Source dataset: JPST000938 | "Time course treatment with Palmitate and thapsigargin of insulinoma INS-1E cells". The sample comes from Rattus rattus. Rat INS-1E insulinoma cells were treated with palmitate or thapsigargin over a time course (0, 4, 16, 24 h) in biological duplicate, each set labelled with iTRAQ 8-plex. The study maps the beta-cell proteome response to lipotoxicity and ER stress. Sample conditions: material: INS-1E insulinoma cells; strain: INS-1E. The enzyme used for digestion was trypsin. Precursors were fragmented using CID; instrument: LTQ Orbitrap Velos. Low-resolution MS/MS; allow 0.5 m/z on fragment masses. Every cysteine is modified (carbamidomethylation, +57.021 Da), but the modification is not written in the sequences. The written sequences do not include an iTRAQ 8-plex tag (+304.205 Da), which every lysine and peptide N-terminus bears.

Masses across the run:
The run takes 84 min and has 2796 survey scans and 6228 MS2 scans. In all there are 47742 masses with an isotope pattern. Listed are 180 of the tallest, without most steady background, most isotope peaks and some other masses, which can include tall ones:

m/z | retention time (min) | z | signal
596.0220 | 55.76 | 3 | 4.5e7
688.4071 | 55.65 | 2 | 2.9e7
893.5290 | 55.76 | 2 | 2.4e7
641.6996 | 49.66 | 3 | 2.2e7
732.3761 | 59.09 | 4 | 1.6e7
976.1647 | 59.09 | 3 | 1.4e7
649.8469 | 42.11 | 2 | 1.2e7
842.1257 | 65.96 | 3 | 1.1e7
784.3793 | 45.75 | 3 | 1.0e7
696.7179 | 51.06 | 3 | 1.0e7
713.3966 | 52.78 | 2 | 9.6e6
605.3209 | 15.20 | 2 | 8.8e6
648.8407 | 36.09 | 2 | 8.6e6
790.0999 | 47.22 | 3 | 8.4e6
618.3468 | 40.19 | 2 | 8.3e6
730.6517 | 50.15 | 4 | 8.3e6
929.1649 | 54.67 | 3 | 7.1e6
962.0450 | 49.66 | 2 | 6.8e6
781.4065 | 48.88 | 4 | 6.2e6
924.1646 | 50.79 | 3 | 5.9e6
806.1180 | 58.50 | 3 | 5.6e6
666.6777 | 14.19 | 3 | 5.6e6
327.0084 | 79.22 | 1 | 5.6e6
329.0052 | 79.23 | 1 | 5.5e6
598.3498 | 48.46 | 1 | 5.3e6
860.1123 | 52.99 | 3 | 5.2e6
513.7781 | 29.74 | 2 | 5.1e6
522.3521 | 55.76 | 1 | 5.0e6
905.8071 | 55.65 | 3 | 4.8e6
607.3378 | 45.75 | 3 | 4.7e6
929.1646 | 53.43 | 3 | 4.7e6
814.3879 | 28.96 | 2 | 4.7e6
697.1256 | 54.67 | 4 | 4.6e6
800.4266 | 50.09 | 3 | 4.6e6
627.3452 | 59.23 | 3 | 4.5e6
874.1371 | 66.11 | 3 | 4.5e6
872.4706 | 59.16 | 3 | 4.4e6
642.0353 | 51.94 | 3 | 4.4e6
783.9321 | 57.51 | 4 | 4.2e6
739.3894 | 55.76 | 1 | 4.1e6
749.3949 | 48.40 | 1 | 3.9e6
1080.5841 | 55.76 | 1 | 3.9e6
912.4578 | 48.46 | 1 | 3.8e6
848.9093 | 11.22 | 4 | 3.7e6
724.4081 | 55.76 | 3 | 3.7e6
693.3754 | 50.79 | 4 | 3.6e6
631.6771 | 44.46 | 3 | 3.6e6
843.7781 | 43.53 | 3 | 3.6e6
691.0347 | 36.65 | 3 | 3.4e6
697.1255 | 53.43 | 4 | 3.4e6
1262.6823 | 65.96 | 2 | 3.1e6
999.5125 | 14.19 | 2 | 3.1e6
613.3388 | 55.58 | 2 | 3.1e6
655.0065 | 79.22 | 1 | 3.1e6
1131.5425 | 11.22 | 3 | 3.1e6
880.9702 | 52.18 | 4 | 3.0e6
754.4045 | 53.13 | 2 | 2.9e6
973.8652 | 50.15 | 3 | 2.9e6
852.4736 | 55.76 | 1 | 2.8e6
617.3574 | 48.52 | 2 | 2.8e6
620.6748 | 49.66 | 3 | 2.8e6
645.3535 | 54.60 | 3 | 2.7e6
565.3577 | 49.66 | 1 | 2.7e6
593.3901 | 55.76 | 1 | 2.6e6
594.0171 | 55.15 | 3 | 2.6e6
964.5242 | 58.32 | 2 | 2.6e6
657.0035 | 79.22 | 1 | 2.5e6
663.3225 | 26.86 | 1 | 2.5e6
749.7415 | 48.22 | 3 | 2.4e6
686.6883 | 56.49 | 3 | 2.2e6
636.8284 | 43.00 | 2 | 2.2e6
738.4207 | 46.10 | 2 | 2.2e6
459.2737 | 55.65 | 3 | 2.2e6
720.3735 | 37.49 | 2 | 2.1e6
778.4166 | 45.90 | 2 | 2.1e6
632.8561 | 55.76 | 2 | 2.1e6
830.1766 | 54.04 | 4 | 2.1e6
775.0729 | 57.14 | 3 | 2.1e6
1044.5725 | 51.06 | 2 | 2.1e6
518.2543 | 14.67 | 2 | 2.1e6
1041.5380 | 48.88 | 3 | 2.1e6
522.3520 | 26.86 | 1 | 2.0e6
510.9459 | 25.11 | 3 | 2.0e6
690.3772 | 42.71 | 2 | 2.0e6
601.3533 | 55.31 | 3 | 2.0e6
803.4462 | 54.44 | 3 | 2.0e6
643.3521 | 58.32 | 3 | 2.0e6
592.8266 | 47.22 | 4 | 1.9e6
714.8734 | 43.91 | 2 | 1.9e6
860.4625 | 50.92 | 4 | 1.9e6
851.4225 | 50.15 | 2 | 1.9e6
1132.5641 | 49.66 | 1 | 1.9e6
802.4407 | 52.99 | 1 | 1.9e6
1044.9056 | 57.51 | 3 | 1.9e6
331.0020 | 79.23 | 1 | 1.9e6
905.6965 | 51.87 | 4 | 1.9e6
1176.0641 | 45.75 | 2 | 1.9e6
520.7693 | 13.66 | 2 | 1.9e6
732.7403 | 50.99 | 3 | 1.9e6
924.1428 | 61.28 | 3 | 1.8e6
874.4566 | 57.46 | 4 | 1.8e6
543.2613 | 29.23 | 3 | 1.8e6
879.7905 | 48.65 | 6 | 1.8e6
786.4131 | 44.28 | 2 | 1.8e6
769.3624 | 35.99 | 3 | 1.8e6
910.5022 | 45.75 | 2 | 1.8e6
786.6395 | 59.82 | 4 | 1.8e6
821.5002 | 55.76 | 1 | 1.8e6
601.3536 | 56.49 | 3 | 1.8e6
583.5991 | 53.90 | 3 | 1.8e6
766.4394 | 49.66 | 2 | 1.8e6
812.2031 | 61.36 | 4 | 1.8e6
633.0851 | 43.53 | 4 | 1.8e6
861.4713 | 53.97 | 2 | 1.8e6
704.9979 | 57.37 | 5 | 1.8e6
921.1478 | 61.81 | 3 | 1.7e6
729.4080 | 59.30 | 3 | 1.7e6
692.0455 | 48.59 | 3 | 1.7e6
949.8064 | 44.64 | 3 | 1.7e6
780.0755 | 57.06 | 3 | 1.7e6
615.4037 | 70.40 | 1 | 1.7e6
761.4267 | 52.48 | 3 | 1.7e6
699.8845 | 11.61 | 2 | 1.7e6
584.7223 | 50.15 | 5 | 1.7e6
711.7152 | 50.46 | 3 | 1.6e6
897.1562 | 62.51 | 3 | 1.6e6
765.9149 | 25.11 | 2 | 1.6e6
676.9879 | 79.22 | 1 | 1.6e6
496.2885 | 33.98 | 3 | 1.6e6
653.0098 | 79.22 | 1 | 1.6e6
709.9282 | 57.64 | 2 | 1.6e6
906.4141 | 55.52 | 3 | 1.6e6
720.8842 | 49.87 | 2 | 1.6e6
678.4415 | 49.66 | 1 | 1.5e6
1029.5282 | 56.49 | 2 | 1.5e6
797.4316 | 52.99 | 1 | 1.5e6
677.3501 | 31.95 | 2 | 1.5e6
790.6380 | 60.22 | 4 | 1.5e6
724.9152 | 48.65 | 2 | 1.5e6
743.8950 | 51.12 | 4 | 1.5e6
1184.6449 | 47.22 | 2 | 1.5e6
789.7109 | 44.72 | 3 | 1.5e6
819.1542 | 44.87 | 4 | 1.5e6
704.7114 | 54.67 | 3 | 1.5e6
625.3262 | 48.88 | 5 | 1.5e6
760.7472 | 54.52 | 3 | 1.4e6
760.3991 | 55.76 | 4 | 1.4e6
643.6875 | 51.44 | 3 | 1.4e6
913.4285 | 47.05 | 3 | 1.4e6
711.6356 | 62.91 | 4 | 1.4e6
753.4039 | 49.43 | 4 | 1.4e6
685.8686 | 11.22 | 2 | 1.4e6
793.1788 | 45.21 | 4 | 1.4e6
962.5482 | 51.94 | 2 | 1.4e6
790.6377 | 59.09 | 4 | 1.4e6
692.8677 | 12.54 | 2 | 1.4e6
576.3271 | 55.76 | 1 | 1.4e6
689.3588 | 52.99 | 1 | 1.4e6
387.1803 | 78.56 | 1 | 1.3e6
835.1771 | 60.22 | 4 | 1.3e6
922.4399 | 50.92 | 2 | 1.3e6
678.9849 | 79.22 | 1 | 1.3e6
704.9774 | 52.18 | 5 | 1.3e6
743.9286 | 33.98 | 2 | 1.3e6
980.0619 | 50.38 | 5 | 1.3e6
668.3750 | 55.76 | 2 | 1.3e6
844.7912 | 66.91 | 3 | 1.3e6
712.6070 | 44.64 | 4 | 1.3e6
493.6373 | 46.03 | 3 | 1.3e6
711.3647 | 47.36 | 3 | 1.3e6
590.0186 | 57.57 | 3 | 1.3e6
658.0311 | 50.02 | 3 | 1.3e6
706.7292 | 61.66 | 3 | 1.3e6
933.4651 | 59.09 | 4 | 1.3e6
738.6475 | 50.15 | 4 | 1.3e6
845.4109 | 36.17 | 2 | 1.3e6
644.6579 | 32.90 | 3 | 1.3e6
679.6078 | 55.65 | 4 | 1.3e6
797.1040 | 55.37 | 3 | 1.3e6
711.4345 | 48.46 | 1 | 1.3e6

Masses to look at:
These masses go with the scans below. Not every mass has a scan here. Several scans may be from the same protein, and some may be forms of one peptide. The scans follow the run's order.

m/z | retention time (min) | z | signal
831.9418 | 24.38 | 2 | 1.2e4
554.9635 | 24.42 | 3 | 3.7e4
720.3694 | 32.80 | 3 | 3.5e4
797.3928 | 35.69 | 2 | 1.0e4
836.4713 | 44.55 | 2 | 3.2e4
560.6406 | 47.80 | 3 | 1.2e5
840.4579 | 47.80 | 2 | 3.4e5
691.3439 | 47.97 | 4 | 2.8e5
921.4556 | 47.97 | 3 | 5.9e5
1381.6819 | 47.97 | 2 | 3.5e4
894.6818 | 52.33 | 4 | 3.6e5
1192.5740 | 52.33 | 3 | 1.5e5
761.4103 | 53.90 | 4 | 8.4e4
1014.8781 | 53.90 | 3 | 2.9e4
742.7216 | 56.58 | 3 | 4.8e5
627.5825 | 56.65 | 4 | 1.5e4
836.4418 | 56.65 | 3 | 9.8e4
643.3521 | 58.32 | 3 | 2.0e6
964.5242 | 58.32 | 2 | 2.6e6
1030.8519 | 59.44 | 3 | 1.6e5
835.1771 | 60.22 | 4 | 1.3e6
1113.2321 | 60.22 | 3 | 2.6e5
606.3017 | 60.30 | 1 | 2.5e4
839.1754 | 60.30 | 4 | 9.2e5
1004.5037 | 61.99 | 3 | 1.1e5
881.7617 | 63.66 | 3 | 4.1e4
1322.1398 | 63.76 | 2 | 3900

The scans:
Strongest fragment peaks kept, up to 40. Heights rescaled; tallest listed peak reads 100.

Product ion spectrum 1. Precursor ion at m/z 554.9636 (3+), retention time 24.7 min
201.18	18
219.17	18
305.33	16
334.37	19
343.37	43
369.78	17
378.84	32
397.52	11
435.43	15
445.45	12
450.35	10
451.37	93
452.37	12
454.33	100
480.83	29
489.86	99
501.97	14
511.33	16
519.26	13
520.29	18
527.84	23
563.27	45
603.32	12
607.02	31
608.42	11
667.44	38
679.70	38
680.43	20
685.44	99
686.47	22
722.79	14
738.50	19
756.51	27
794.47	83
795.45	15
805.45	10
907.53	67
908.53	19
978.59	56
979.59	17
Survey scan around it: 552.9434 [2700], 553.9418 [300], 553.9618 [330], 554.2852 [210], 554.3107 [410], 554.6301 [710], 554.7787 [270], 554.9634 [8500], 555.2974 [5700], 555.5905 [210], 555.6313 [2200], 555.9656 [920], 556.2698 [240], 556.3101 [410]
Possible peptides:
  STDADLAM[Oxidation]SK (high)
Protein: Bridging integrator 3 (Bin3, Q68FW8, Rattus norvegicus)
Annotation:
  454.33 b6^2+
  489.86 b7^2+
  685.44 y3
  451.37 y1
  794.47 b5
  907.53 b6
  978.59 b7
  563.27 b8^2+
  343.37 y3^2+
  667.44 y3-H2O
  378.84 y4^2+
  607.02 b9^2+
  480.83 b7-H2O^2+
  756.51 y4
  686.47 y3 isotope
  738.50 y4-H2O
  908.53 b6 isotope
  979.59 b7 isotope
  435.43 y5^2+
  795.45 b5 isotope
  445.45 b6-H2O^2+
  452.37 y1 isotope
  608.42 b3

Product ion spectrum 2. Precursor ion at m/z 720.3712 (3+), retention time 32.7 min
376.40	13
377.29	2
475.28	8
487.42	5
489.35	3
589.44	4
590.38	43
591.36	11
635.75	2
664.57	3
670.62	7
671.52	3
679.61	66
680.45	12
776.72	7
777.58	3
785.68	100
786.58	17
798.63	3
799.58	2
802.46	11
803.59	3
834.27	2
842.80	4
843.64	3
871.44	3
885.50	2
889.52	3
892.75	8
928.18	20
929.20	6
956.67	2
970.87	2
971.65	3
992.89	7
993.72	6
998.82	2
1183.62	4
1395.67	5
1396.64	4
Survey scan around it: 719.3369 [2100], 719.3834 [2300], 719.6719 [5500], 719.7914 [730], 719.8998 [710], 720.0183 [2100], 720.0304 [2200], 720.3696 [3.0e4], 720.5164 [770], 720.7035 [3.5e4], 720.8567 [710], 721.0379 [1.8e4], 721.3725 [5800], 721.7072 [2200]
Possible peptides:
  AVDPDSPAEASGLRAQDR (high)
Protein: Na(+)/H(+) exchange regulatory cofactor NHE-RF1 (Nherf1, Q9JJ19, Rattus norvegicus)
Annotation:
  785.68 y15^2+
  679.61 y13^2+
  590.38 b3
  376.40 b1
  591.36 b3 isotope
  802.46 b5
  475.28 b2
  892.75 y17^2+
  487.42 y9^2+
  889.52 b6
  803.59 b5 isotope
  489.35 y4
  885.50 y8-NH3
  377.29 b1 isotope

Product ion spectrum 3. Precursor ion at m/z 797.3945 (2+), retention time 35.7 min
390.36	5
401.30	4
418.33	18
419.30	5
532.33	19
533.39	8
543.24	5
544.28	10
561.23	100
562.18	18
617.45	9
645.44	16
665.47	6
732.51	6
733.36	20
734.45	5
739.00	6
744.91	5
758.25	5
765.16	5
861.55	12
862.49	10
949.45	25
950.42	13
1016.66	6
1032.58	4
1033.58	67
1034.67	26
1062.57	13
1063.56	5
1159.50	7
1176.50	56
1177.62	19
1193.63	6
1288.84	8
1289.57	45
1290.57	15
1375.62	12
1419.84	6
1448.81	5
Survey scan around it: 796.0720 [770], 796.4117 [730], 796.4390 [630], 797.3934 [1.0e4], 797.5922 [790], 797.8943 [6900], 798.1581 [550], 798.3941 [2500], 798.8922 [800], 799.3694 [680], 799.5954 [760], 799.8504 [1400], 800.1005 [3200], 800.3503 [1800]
Possible peptides:
  INISEGN[Deamidated]CPER (high)
Protein: Poly(rC) binding protein 2 (Pcbp2, A0A8I6AP00, Rattus norvegicus)
Annotation:
  561.23 y4
  1033.58 b7
  1176.50 y10
  1034.67 b7 isotope
  949.45 y8
  733.36 y6
  532.33 b2
  1177.62 y10 isotope
  418.33 b1
  562.18 y4 isotope
  645.44 b3
  1062.57 y9
  950.42 y8 isotope
  861.55 b5
  544.28 y4-NH3
  617.45 a3
  533.39 b2 isotope
  1159.50 y10-NH3
  1419.84 b10
  1016.66 b7-NH3
  732.51 b4
  1193.63 b8
  734.45 y6 isotope
  1063.56 y9 isotope
  419.30 b1 isotope
  543.24 y4-H2O
  390.36 a1
  401.30 y3

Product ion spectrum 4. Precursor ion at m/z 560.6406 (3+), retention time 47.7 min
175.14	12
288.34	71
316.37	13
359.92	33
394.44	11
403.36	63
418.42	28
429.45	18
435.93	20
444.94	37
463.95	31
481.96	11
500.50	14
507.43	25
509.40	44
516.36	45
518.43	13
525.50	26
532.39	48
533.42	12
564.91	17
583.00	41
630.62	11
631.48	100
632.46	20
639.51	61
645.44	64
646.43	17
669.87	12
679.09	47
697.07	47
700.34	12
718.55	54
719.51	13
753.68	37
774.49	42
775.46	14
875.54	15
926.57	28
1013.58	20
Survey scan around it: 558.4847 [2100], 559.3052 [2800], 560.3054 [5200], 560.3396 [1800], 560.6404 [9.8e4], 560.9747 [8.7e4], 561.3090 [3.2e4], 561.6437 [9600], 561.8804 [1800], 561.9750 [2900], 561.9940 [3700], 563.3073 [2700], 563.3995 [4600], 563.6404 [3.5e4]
Possible peptides:
  LGGVSSTEELDIR (high)
Protein: E3 ubiquitin protein ligase (Rnf20, D3ZYQ9, Rattus norvegicus)
Annotation:
  631.48 b4
  288.34 y2
  645.44 y5
  403.36 y3 or b6^2+
  639.51 b10^2+
  718.55 b5
  532.39 b3
  697.07 b11^2+
  516.36 y4
  509.40 b8-H2O^2+
  774.49 y6
  583.00 b9^2+
  753.68 b12^2+
  444.94 b7-H2O^2+
  418.42 b1
  525.50 y9^2+
  632.46 b4 isotope
  429.45 y7-H2O^2+
  646.43 y5 isotope
  875.54 y7
  775.46 y6 isotope
  316.37 b4^2+
  719.51 b5 isotope
  518.43 b8^2+
  533.42 b3 isotope
  175.14 y1
  630.62 b10-H2O^2+
  394.44 b6-H2O^2+
  481.96 y8^2+

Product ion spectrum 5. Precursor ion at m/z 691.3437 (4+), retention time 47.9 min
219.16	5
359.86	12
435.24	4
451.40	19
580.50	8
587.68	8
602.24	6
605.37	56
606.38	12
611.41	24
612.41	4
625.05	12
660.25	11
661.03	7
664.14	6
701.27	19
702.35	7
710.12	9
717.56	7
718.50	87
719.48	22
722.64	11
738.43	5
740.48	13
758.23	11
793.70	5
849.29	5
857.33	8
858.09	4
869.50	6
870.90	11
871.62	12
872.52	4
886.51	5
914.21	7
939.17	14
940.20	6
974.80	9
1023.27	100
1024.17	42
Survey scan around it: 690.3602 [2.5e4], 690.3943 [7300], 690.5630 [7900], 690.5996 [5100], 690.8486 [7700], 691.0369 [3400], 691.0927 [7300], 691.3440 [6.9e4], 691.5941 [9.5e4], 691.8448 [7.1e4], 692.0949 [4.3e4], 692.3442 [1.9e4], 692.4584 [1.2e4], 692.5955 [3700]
Possible peptides:
  DANLPAGSM[Oxidation]AAVGLSW[Dioxidation]EECK (fairly high)
Protein: Fatty acid synthase (Fasn, P12785, Rattus norvegicus)
Annotation:
  1023.27 y16^2+
  718.50 b4
  605.37 b3
  611.41 y2
  719.48 b4 isotope
  451.40 y1
  939.17 y14^2+
  740.48 y3
  359.86 b4^2+
  625.05 b10^2+
  606.38 b3 isotope
  660.25 b11^2+
  722.64 y9^2+
  758.23 y10^2+
  710.12 b12^2+
  974.80 y15^2+
  793.70 y11^2+
  738.43 b13^2+
  886.51 b6
  435.24 y4^2+
  612.41 y2 isotope

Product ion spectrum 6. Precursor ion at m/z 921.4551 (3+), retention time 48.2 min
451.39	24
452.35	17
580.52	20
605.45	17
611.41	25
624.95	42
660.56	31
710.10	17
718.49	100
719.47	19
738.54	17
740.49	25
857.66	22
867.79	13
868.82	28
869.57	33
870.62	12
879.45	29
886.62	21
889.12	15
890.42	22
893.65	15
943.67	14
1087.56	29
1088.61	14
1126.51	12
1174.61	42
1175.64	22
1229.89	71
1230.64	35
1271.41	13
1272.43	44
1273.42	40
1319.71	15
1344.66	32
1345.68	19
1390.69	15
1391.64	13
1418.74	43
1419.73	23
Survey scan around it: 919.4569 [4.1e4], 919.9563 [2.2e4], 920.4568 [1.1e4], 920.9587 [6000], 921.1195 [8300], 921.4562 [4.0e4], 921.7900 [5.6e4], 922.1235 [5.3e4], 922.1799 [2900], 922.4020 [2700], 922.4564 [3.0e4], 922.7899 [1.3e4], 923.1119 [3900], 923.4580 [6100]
The same neutral mass as scan 5, in a different charge state and at about the same time. The peaks in common include that scan's b6, b10^2+, b11^2+, b12^2+, b13^2+, y1, y2 and y3.
Possible peptides:
  DANLPAGSM[Oxidation]AAVGLSW[Dioxidation]EECK (fairly high)
Protein: Fatty acid synthase (Fasn, P12785, Rattus norvegicus)
Annotation:
  718.49 b4
  1418.74 b12
  1174.61 y6
  624.95 b10^2+
  1230.64 b10-H2O
  869.57 y4
  1344.66 y8
  660.56 b11^2+
  1087.56 y5
  611.41 y2
  740.49 y3
  451.39 y1
  1419.73 b12 isotope
  1175.64 y6 isotope
  886.62 b6
  719.47 b4 isotope
  1345.68 y8 isotope
  605.45 b3
  710.10 b12^2+
  738.54 b13^2+
  1319.71 b11
  1088.61 y5 isotope
  943.67 b7
  870.62 y4 isotope

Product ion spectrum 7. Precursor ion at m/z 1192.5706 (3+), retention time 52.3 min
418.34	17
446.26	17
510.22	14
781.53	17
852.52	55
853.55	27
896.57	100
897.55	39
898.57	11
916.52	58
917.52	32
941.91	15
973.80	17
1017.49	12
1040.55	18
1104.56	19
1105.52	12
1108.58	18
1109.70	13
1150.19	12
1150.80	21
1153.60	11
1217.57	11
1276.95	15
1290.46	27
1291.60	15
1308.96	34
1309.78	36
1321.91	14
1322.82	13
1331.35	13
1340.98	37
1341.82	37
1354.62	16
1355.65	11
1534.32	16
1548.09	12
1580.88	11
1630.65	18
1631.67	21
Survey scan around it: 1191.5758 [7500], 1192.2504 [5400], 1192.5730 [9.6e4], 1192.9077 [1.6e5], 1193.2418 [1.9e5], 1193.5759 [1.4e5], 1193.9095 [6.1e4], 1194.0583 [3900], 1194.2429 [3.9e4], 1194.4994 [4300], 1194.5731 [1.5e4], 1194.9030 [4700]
Possible peptides:
  IYAEDPDNNFM[Oxidation]PGAGPLVHLSTPPPDM[Oxidation]STR (fairly high)
Protein: Methylcrotonoyl-CoA carboxylase subunit alpha, mitochondrial (Mccc1, Q5I0C3, Rattus norvegicus)
Annotation:
  896.57 y17^2+ or b5
  916.52 y8
  1340.98 y25^2+
  917.52 y8 isotope
  1631.67 b11 isotope
  1104.56 y10
  1630.65 b11
  1108.58 b7
  973.80 y19^2+
  418.34 b1
  781.53 b4
  1354.62 y12
  510.22 y4
  1321.91 b22-H2O^2+
  1109.70 b7 isotope
  1017.49 y9
  1105.52 y10 isotope
  1355.65 y12 isotope
  1217.57 y11

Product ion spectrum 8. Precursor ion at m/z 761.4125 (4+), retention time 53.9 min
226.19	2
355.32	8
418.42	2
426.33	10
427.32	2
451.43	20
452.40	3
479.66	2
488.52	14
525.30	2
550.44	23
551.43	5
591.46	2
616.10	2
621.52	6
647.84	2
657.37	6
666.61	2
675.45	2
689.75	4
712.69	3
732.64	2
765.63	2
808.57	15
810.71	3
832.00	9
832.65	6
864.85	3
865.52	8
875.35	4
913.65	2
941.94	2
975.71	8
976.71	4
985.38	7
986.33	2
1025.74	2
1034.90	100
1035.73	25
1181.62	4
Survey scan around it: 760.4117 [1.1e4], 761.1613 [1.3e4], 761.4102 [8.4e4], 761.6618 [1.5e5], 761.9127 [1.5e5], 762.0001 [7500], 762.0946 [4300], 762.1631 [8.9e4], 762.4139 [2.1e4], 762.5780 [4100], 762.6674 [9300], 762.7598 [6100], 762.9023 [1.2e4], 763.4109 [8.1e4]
Possible peptides:
  LTFVGEDDIEIEM[Oxidation]RVPQEAVK (high)
Protein: Tudor and KH domain-containing protein (Tdrkh, A6K2Q7, Rattus norvegicus)
Annotation:
  1034.90 b15^2+
  550.44 y2
  451.43 y1
  488.52 y6^2+
  975.71 y6
  621.52 y3
  551.43 y2 isotope
  976.71 y6 isotope
  875.35 y12^2+
  1181.62 b8
  810.71 y11^2+
  712.69 b10^2+
  452.40 y1 isotope
  765.63 b4
  666.61 b3
  418.42 b1

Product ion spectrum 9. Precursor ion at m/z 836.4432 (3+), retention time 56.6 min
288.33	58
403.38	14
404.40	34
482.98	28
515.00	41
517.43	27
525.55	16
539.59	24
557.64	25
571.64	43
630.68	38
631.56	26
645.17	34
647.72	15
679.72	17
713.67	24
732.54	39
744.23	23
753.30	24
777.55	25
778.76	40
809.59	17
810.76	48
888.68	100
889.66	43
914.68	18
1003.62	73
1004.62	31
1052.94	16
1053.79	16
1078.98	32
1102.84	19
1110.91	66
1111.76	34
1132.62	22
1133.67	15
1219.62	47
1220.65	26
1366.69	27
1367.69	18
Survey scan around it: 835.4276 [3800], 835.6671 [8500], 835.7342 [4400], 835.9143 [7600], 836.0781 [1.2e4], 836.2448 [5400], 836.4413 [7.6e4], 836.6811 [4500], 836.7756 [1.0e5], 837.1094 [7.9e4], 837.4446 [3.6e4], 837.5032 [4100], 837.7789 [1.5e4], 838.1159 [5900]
Possible peptides:
  VLIM[Oxidation]HGGLFSEDGVTLDDIR (high)
Protein: Serine/threonine-protein phosphatase 5 (Ppp5c, P53042, Rattus norvegicus)
Annotation:
  888.68 y8 or b14^2+
  1003.62 y9
  1110.91 b18^2+
  288.33 y2
  810.76 b12^2+
  1219.62 y11
  571.64 b8^2+
  515.00 b7^2+
  732.54 y6
  630.68 b3
  404.40 b1
  645.17 b9^2+
  1004.62 y9 isotope
  517.43 b2
  1366.69 y12
  1220.65 y11 isotope
  777.55 b4
  753.30 b11^2+
  744.23 b11-H2O^2+
  1132.62 y10
  914.68 b5
  1367.69 y12 isotope
  679.72 b10-H2O^2+
  1052.94 y19^2+ or b17^2+
  1133.67 y10 isotope
  403.38 y3

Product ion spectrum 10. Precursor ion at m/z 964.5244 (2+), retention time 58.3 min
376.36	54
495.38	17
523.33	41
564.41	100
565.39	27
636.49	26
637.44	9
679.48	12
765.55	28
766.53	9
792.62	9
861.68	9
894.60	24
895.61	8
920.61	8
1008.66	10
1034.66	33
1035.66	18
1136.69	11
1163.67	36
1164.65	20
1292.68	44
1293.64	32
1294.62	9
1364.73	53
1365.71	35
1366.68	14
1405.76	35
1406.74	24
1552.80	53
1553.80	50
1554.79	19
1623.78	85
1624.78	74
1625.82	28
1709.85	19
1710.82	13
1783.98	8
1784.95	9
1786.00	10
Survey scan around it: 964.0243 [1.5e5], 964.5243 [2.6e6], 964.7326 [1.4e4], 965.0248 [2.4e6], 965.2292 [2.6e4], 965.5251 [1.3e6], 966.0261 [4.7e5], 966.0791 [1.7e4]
Possible peptides:
  AFLEENQLDYIIR (high)
Protein: Serine/threonine-protein phosphatase 5 (Ppp5c, P53042, Rattus norvegicus)
Annotation:
  564.41 y4
  376.36 b1
  1552.80 y12
  1364.73 b9
  1553.80 y12 isotope
  1292.68 y10
  523.33 b2
  1163.67 y9
  1365.71 b9 isotope
  1405.76 y11
  1034.66 y8
  1293.64 y10 isotope
  765.55 b4
  565.39 y4 isotope
  636.49 b3
  1406.74 y11 isotope
  894.60 b5
  1164.65 y9 isotope
  1035.66 y8 isotope
  495.38 a2
  679.48 y5
  1136.69 b7
  1008.66 b6
  637.44 b3 isotope
  766.53 b4 isotope
  792.62 y6
  920.61 y7
  895.61 b5 isotope

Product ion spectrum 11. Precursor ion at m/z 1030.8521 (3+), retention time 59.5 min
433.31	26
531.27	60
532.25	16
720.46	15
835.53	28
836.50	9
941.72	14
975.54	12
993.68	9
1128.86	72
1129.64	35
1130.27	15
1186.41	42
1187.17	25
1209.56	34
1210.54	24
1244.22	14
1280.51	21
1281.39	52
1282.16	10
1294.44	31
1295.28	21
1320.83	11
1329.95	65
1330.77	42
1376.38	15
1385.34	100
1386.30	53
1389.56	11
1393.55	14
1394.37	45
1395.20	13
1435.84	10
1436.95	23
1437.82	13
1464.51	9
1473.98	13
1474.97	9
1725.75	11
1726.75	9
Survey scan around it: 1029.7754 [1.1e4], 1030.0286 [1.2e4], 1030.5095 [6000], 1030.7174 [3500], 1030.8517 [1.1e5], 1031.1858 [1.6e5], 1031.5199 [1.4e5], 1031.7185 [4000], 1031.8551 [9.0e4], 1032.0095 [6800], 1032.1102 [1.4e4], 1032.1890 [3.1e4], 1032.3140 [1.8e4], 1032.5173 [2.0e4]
Possible peptides:
  QATDDASLLIVNRYW[Dioxidation]SQFDENIR (very low)
Protein: E3 ubiquitin protein ligase (Rnf20, D3ZYQ9, Rattus norvegicus), if the peptide is right
Annotation:
  1128.86 y18^2+
  1329.95 y22^2+
  531.27 y4
  1186.41 y19^2+
  1209.56 y9-NH3
  1294.44 y21^2+
  835.53 b5
  433.31 b1
  1210.54 y9-NH3 isotope
  1280.51 b19^2+
  532.25 y4 isotope
  720.46 b4
  975.54 b7-H2O
  1320.83 y22-H2O^2+
  1389.56 y10
  836.50 b5 isotope

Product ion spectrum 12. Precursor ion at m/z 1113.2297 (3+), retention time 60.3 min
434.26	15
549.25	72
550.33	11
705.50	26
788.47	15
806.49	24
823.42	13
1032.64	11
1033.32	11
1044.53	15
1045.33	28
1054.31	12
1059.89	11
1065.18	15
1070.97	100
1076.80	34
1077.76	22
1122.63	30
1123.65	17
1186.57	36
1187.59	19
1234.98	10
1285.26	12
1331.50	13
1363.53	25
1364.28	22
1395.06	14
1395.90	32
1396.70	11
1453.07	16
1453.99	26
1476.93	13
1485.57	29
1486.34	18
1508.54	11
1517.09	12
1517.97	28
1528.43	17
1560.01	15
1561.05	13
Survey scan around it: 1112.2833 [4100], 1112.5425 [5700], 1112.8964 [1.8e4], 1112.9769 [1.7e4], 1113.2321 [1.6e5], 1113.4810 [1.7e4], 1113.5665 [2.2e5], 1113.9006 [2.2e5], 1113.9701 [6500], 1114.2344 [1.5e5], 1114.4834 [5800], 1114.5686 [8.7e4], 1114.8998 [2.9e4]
Possible peptides:
  EDGVTPFM[Oxidation]IFFKDGLEM[Oxidation]EKC (fairly high)
Protein: Translationally-controlled tumor protein (Tpt1, P63029, Rattus norvegicus)
Annotation:
  1070.97 y12^2+
  549.25 b2
  1186.57 y7
  1076.80 b13^2+
  705.50 b4
  806.49 b5
  1187.59 y7 isotope
  1453.07 y19^2+
  434.26 b1
  788.47 b5-H2O
  1395.06 y18^2+
  550.33 b2 isotope

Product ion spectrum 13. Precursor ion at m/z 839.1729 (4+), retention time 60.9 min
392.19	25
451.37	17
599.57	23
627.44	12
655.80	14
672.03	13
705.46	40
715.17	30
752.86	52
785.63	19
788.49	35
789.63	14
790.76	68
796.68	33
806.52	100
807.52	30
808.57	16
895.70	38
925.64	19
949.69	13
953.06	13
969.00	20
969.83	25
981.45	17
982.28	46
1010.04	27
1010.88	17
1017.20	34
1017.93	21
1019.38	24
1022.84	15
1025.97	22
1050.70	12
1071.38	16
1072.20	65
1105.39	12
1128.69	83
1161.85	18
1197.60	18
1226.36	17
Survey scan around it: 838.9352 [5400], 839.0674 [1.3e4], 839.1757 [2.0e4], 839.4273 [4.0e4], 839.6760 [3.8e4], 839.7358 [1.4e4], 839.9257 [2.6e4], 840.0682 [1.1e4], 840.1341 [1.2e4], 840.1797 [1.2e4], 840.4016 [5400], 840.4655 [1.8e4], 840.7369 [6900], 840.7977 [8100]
Possible peptides:
  EDGVTPFM[Oxidation]IFFKDGLEM[Dioxidation]EKC (very low)
Protein: Translationally-controlled tumor protein (Tpt1, P63029, Rattus norvegicus), if the peptide is right
Annotation:
  806.52 b5
  705.46 b4
  788.49 b5-H2O
  807.52 b5 isotope
  1019.38 b12^2+
  599.57 b8^2+
  1161.85 b15^2+
  1197.60 b8
  1226.36 y14^2+ or b16^2+
  1022.84 y11^2+
  789.63 b5-H2O isotope
  1050.70 b7
  1105.39 b14^2+

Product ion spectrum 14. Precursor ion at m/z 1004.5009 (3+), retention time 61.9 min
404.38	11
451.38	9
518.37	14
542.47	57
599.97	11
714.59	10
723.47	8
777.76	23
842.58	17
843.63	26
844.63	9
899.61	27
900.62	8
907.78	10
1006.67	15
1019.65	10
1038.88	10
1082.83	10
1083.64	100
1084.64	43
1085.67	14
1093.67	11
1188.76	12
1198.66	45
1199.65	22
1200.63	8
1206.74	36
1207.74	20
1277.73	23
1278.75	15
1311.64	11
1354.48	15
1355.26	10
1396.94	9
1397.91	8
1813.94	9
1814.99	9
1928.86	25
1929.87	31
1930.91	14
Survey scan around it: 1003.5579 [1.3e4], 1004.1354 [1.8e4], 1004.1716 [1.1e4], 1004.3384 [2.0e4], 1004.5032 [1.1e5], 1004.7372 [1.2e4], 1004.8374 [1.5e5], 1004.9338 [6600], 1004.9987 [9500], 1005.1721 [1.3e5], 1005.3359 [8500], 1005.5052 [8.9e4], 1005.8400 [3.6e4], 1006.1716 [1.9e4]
Possible peptides:
  VNPVEYSIAM[Oxidation]EFLDPSGPMM[Dioxidation]K (medium)
  VNPVEYSIAM[Oxidation]EFLDPSGPM[Dioxidation]MK (very low)
Protein: Sphingomyelin phosphodiesterase 4 (Smpd4, A0A8I6B4V4, Rattus norvegicus)
Annotation (top candidate):
  1083.64 y7
  542.47 y7^2+
  1198.66 y8
  1084.64 y7 isotope
  1206.74 b8
  899.61 y5
  843.63 b5
  777.76 b11^2+
  1277.73 b9
  1207.74 b8 isotope
  842.58 y4
  1278.75 b9 isotope
  1006.67 b6
  518.37 b2
  1188.76 b8-H2O
  1093.67 b7
  599.97 y8^2+
  404.38 b1
  1311.64 y9
  907.78 b13^2+
  714.59 b4
  1813.94 b13
  1814.99 b13 isotope
  844.63 b5 isotope
  451.38 y1
  900.62 y5 isotope

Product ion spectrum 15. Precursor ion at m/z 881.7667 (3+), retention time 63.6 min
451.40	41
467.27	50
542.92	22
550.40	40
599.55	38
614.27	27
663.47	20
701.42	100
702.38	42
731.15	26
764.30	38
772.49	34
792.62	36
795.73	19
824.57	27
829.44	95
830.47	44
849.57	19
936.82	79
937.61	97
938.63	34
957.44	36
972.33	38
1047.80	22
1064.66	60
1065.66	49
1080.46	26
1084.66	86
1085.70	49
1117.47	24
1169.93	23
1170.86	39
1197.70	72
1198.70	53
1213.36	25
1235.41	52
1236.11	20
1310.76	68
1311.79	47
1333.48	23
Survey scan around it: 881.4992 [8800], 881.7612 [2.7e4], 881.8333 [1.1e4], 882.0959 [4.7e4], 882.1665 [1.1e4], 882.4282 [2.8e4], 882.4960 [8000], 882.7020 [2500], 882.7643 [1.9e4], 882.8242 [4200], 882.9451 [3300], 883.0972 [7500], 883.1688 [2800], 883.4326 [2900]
Possible peptides:
  YNELLFIIDTCQGASM[Oxidation]YER (fairly high)
Protein: GPI-anchor transamidase (Pigk, A6HWM4, Rattus norvegicus)
Annotation:
  701.42 y5
  937.61 b5
  829.44 y7
  1084.66 b6
  936.82 b13^2+
  1197.70 b7
  1310.76 b8
  1198.70 b7 isotope
  1235.41 b18^2+
  467.27 y3
  1085.70 b6 isotope
  1311.79 b8 isotope
  830.47 y7 isotope
  702.38 y5 isotope
  1170.86 b17^2+
  764.30 b10^2+
  972.33 b14^2+
  957.44 y8
  772.49 y6
  938.63 b5 isotope
  824.57 b4
  614.27 y4
  1117.47 y9
  1333.48 y11
  542.92 b6^2+

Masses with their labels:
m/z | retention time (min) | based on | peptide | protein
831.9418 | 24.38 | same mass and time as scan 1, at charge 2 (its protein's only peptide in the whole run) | STDADLAM[Oxidation]SK | Bin3 (rests on one peptide)
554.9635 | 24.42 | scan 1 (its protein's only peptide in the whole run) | STDADLAM[Oxidation]SK | Bin3 (rests on one peptide)
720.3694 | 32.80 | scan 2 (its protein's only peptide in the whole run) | AVDPDSPAEASGLRAQDR | Nherf1 (rests on one peptide)
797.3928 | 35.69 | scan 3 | INISEGN[Deamidated]CPER | Pcbp2
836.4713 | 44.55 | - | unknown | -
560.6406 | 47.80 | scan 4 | LGGVSSTEELDIR | Rnf20
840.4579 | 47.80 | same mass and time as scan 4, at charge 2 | LGGVSSTEELDIR | Rnf20
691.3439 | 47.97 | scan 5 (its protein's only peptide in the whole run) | DANLPAGSM[Oxidation]AAVGLSW[Dioxidation]EECK | Fasn (rests on one peptide)
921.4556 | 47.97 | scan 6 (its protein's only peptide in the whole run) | DANLPAGSM[Oxidation]AAVGLSW[Dioxidation]EECK | Fasn (rests on one peptide)
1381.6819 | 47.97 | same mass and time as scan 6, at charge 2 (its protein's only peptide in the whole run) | DANLPAGSM[Oxidation]AAVGLSW[Dioxidation]EECK | Fasn (rests on one peptide)
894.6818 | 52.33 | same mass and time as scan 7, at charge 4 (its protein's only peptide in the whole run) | IYAEDPDNNFM[Oxidation]PGAGPLVHLSTPPPDM[Oxidation]STR | Mccc1 (rests on one peptide)
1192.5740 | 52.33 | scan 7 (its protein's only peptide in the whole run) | IYAEDPDNNFM[Oxidation]PGAGPLVHLSTPPPDM[Oxidation]STR | Mccc1 (rests on one peptide)
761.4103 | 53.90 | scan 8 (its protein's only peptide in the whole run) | LTFVGEDDIEIEM[Oxidation]RVPQEAVK | Tdrkh (rests on one peptide)
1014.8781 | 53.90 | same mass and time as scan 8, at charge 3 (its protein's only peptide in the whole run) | LTFVGEDDIEIEM[Oxidation]RVPQEAVK | Tdrkh (rests on one peptide)
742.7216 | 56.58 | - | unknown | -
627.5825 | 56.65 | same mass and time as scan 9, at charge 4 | VLIM[Oxidation]HGGLFSEDGVTLDDIR | Ppp5c
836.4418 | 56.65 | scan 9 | VLIM[Oxidation]HGGLFSEDGVTLDDIR | Ppp5c
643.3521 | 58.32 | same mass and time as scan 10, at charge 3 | AFLEENQLDYIIR | Ppp5c
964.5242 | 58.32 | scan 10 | AFLEENQLDYIIR | Ppp5c
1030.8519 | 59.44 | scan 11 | QATDDASLLIVNRYW[Dioxidation]SQFDENIR (only a guess) | Rnf20, if the peptide is right
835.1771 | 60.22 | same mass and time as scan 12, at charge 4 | EDGVTPFM[Oxidation]IFFKDGLEM[Oxidation]EKC | Tpt1
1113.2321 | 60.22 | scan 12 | EDGVTPFM[Oxidation]IFFKDGLEM[Oxidation]EKC | Tpt1
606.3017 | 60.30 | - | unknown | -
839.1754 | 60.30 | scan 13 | EDGVTPFM[Oxidation]IFFKDGLEM[Dioxidation]EKC (only a guess) | Tpt1, if the peptide is right
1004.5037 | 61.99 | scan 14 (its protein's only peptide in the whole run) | VNPVEYSIAM[Oxidation]EFLDPSGPMM[Dioxidation]K (site uncertain) | Smpd4 (rests on one peptide)
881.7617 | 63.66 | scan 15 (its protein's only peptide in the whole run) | YNELLFIIDTCQGASM[Oxidation]YER | Pigk (rests on one peptide)
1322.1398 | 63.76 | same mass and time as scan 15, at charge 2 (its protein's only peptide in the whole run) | YNELLFIIDTCQGASM[Oxidation]YER | Pigk (rests on one peptide)

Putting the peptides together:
- Scans 9 and 10: 2 peptides of Serine/threonine-protein phosphatase 5 (Ppp5c, P53042, Rattus norvegicus). These scans cover residues 348-367 and 413-425 of its 499 residues.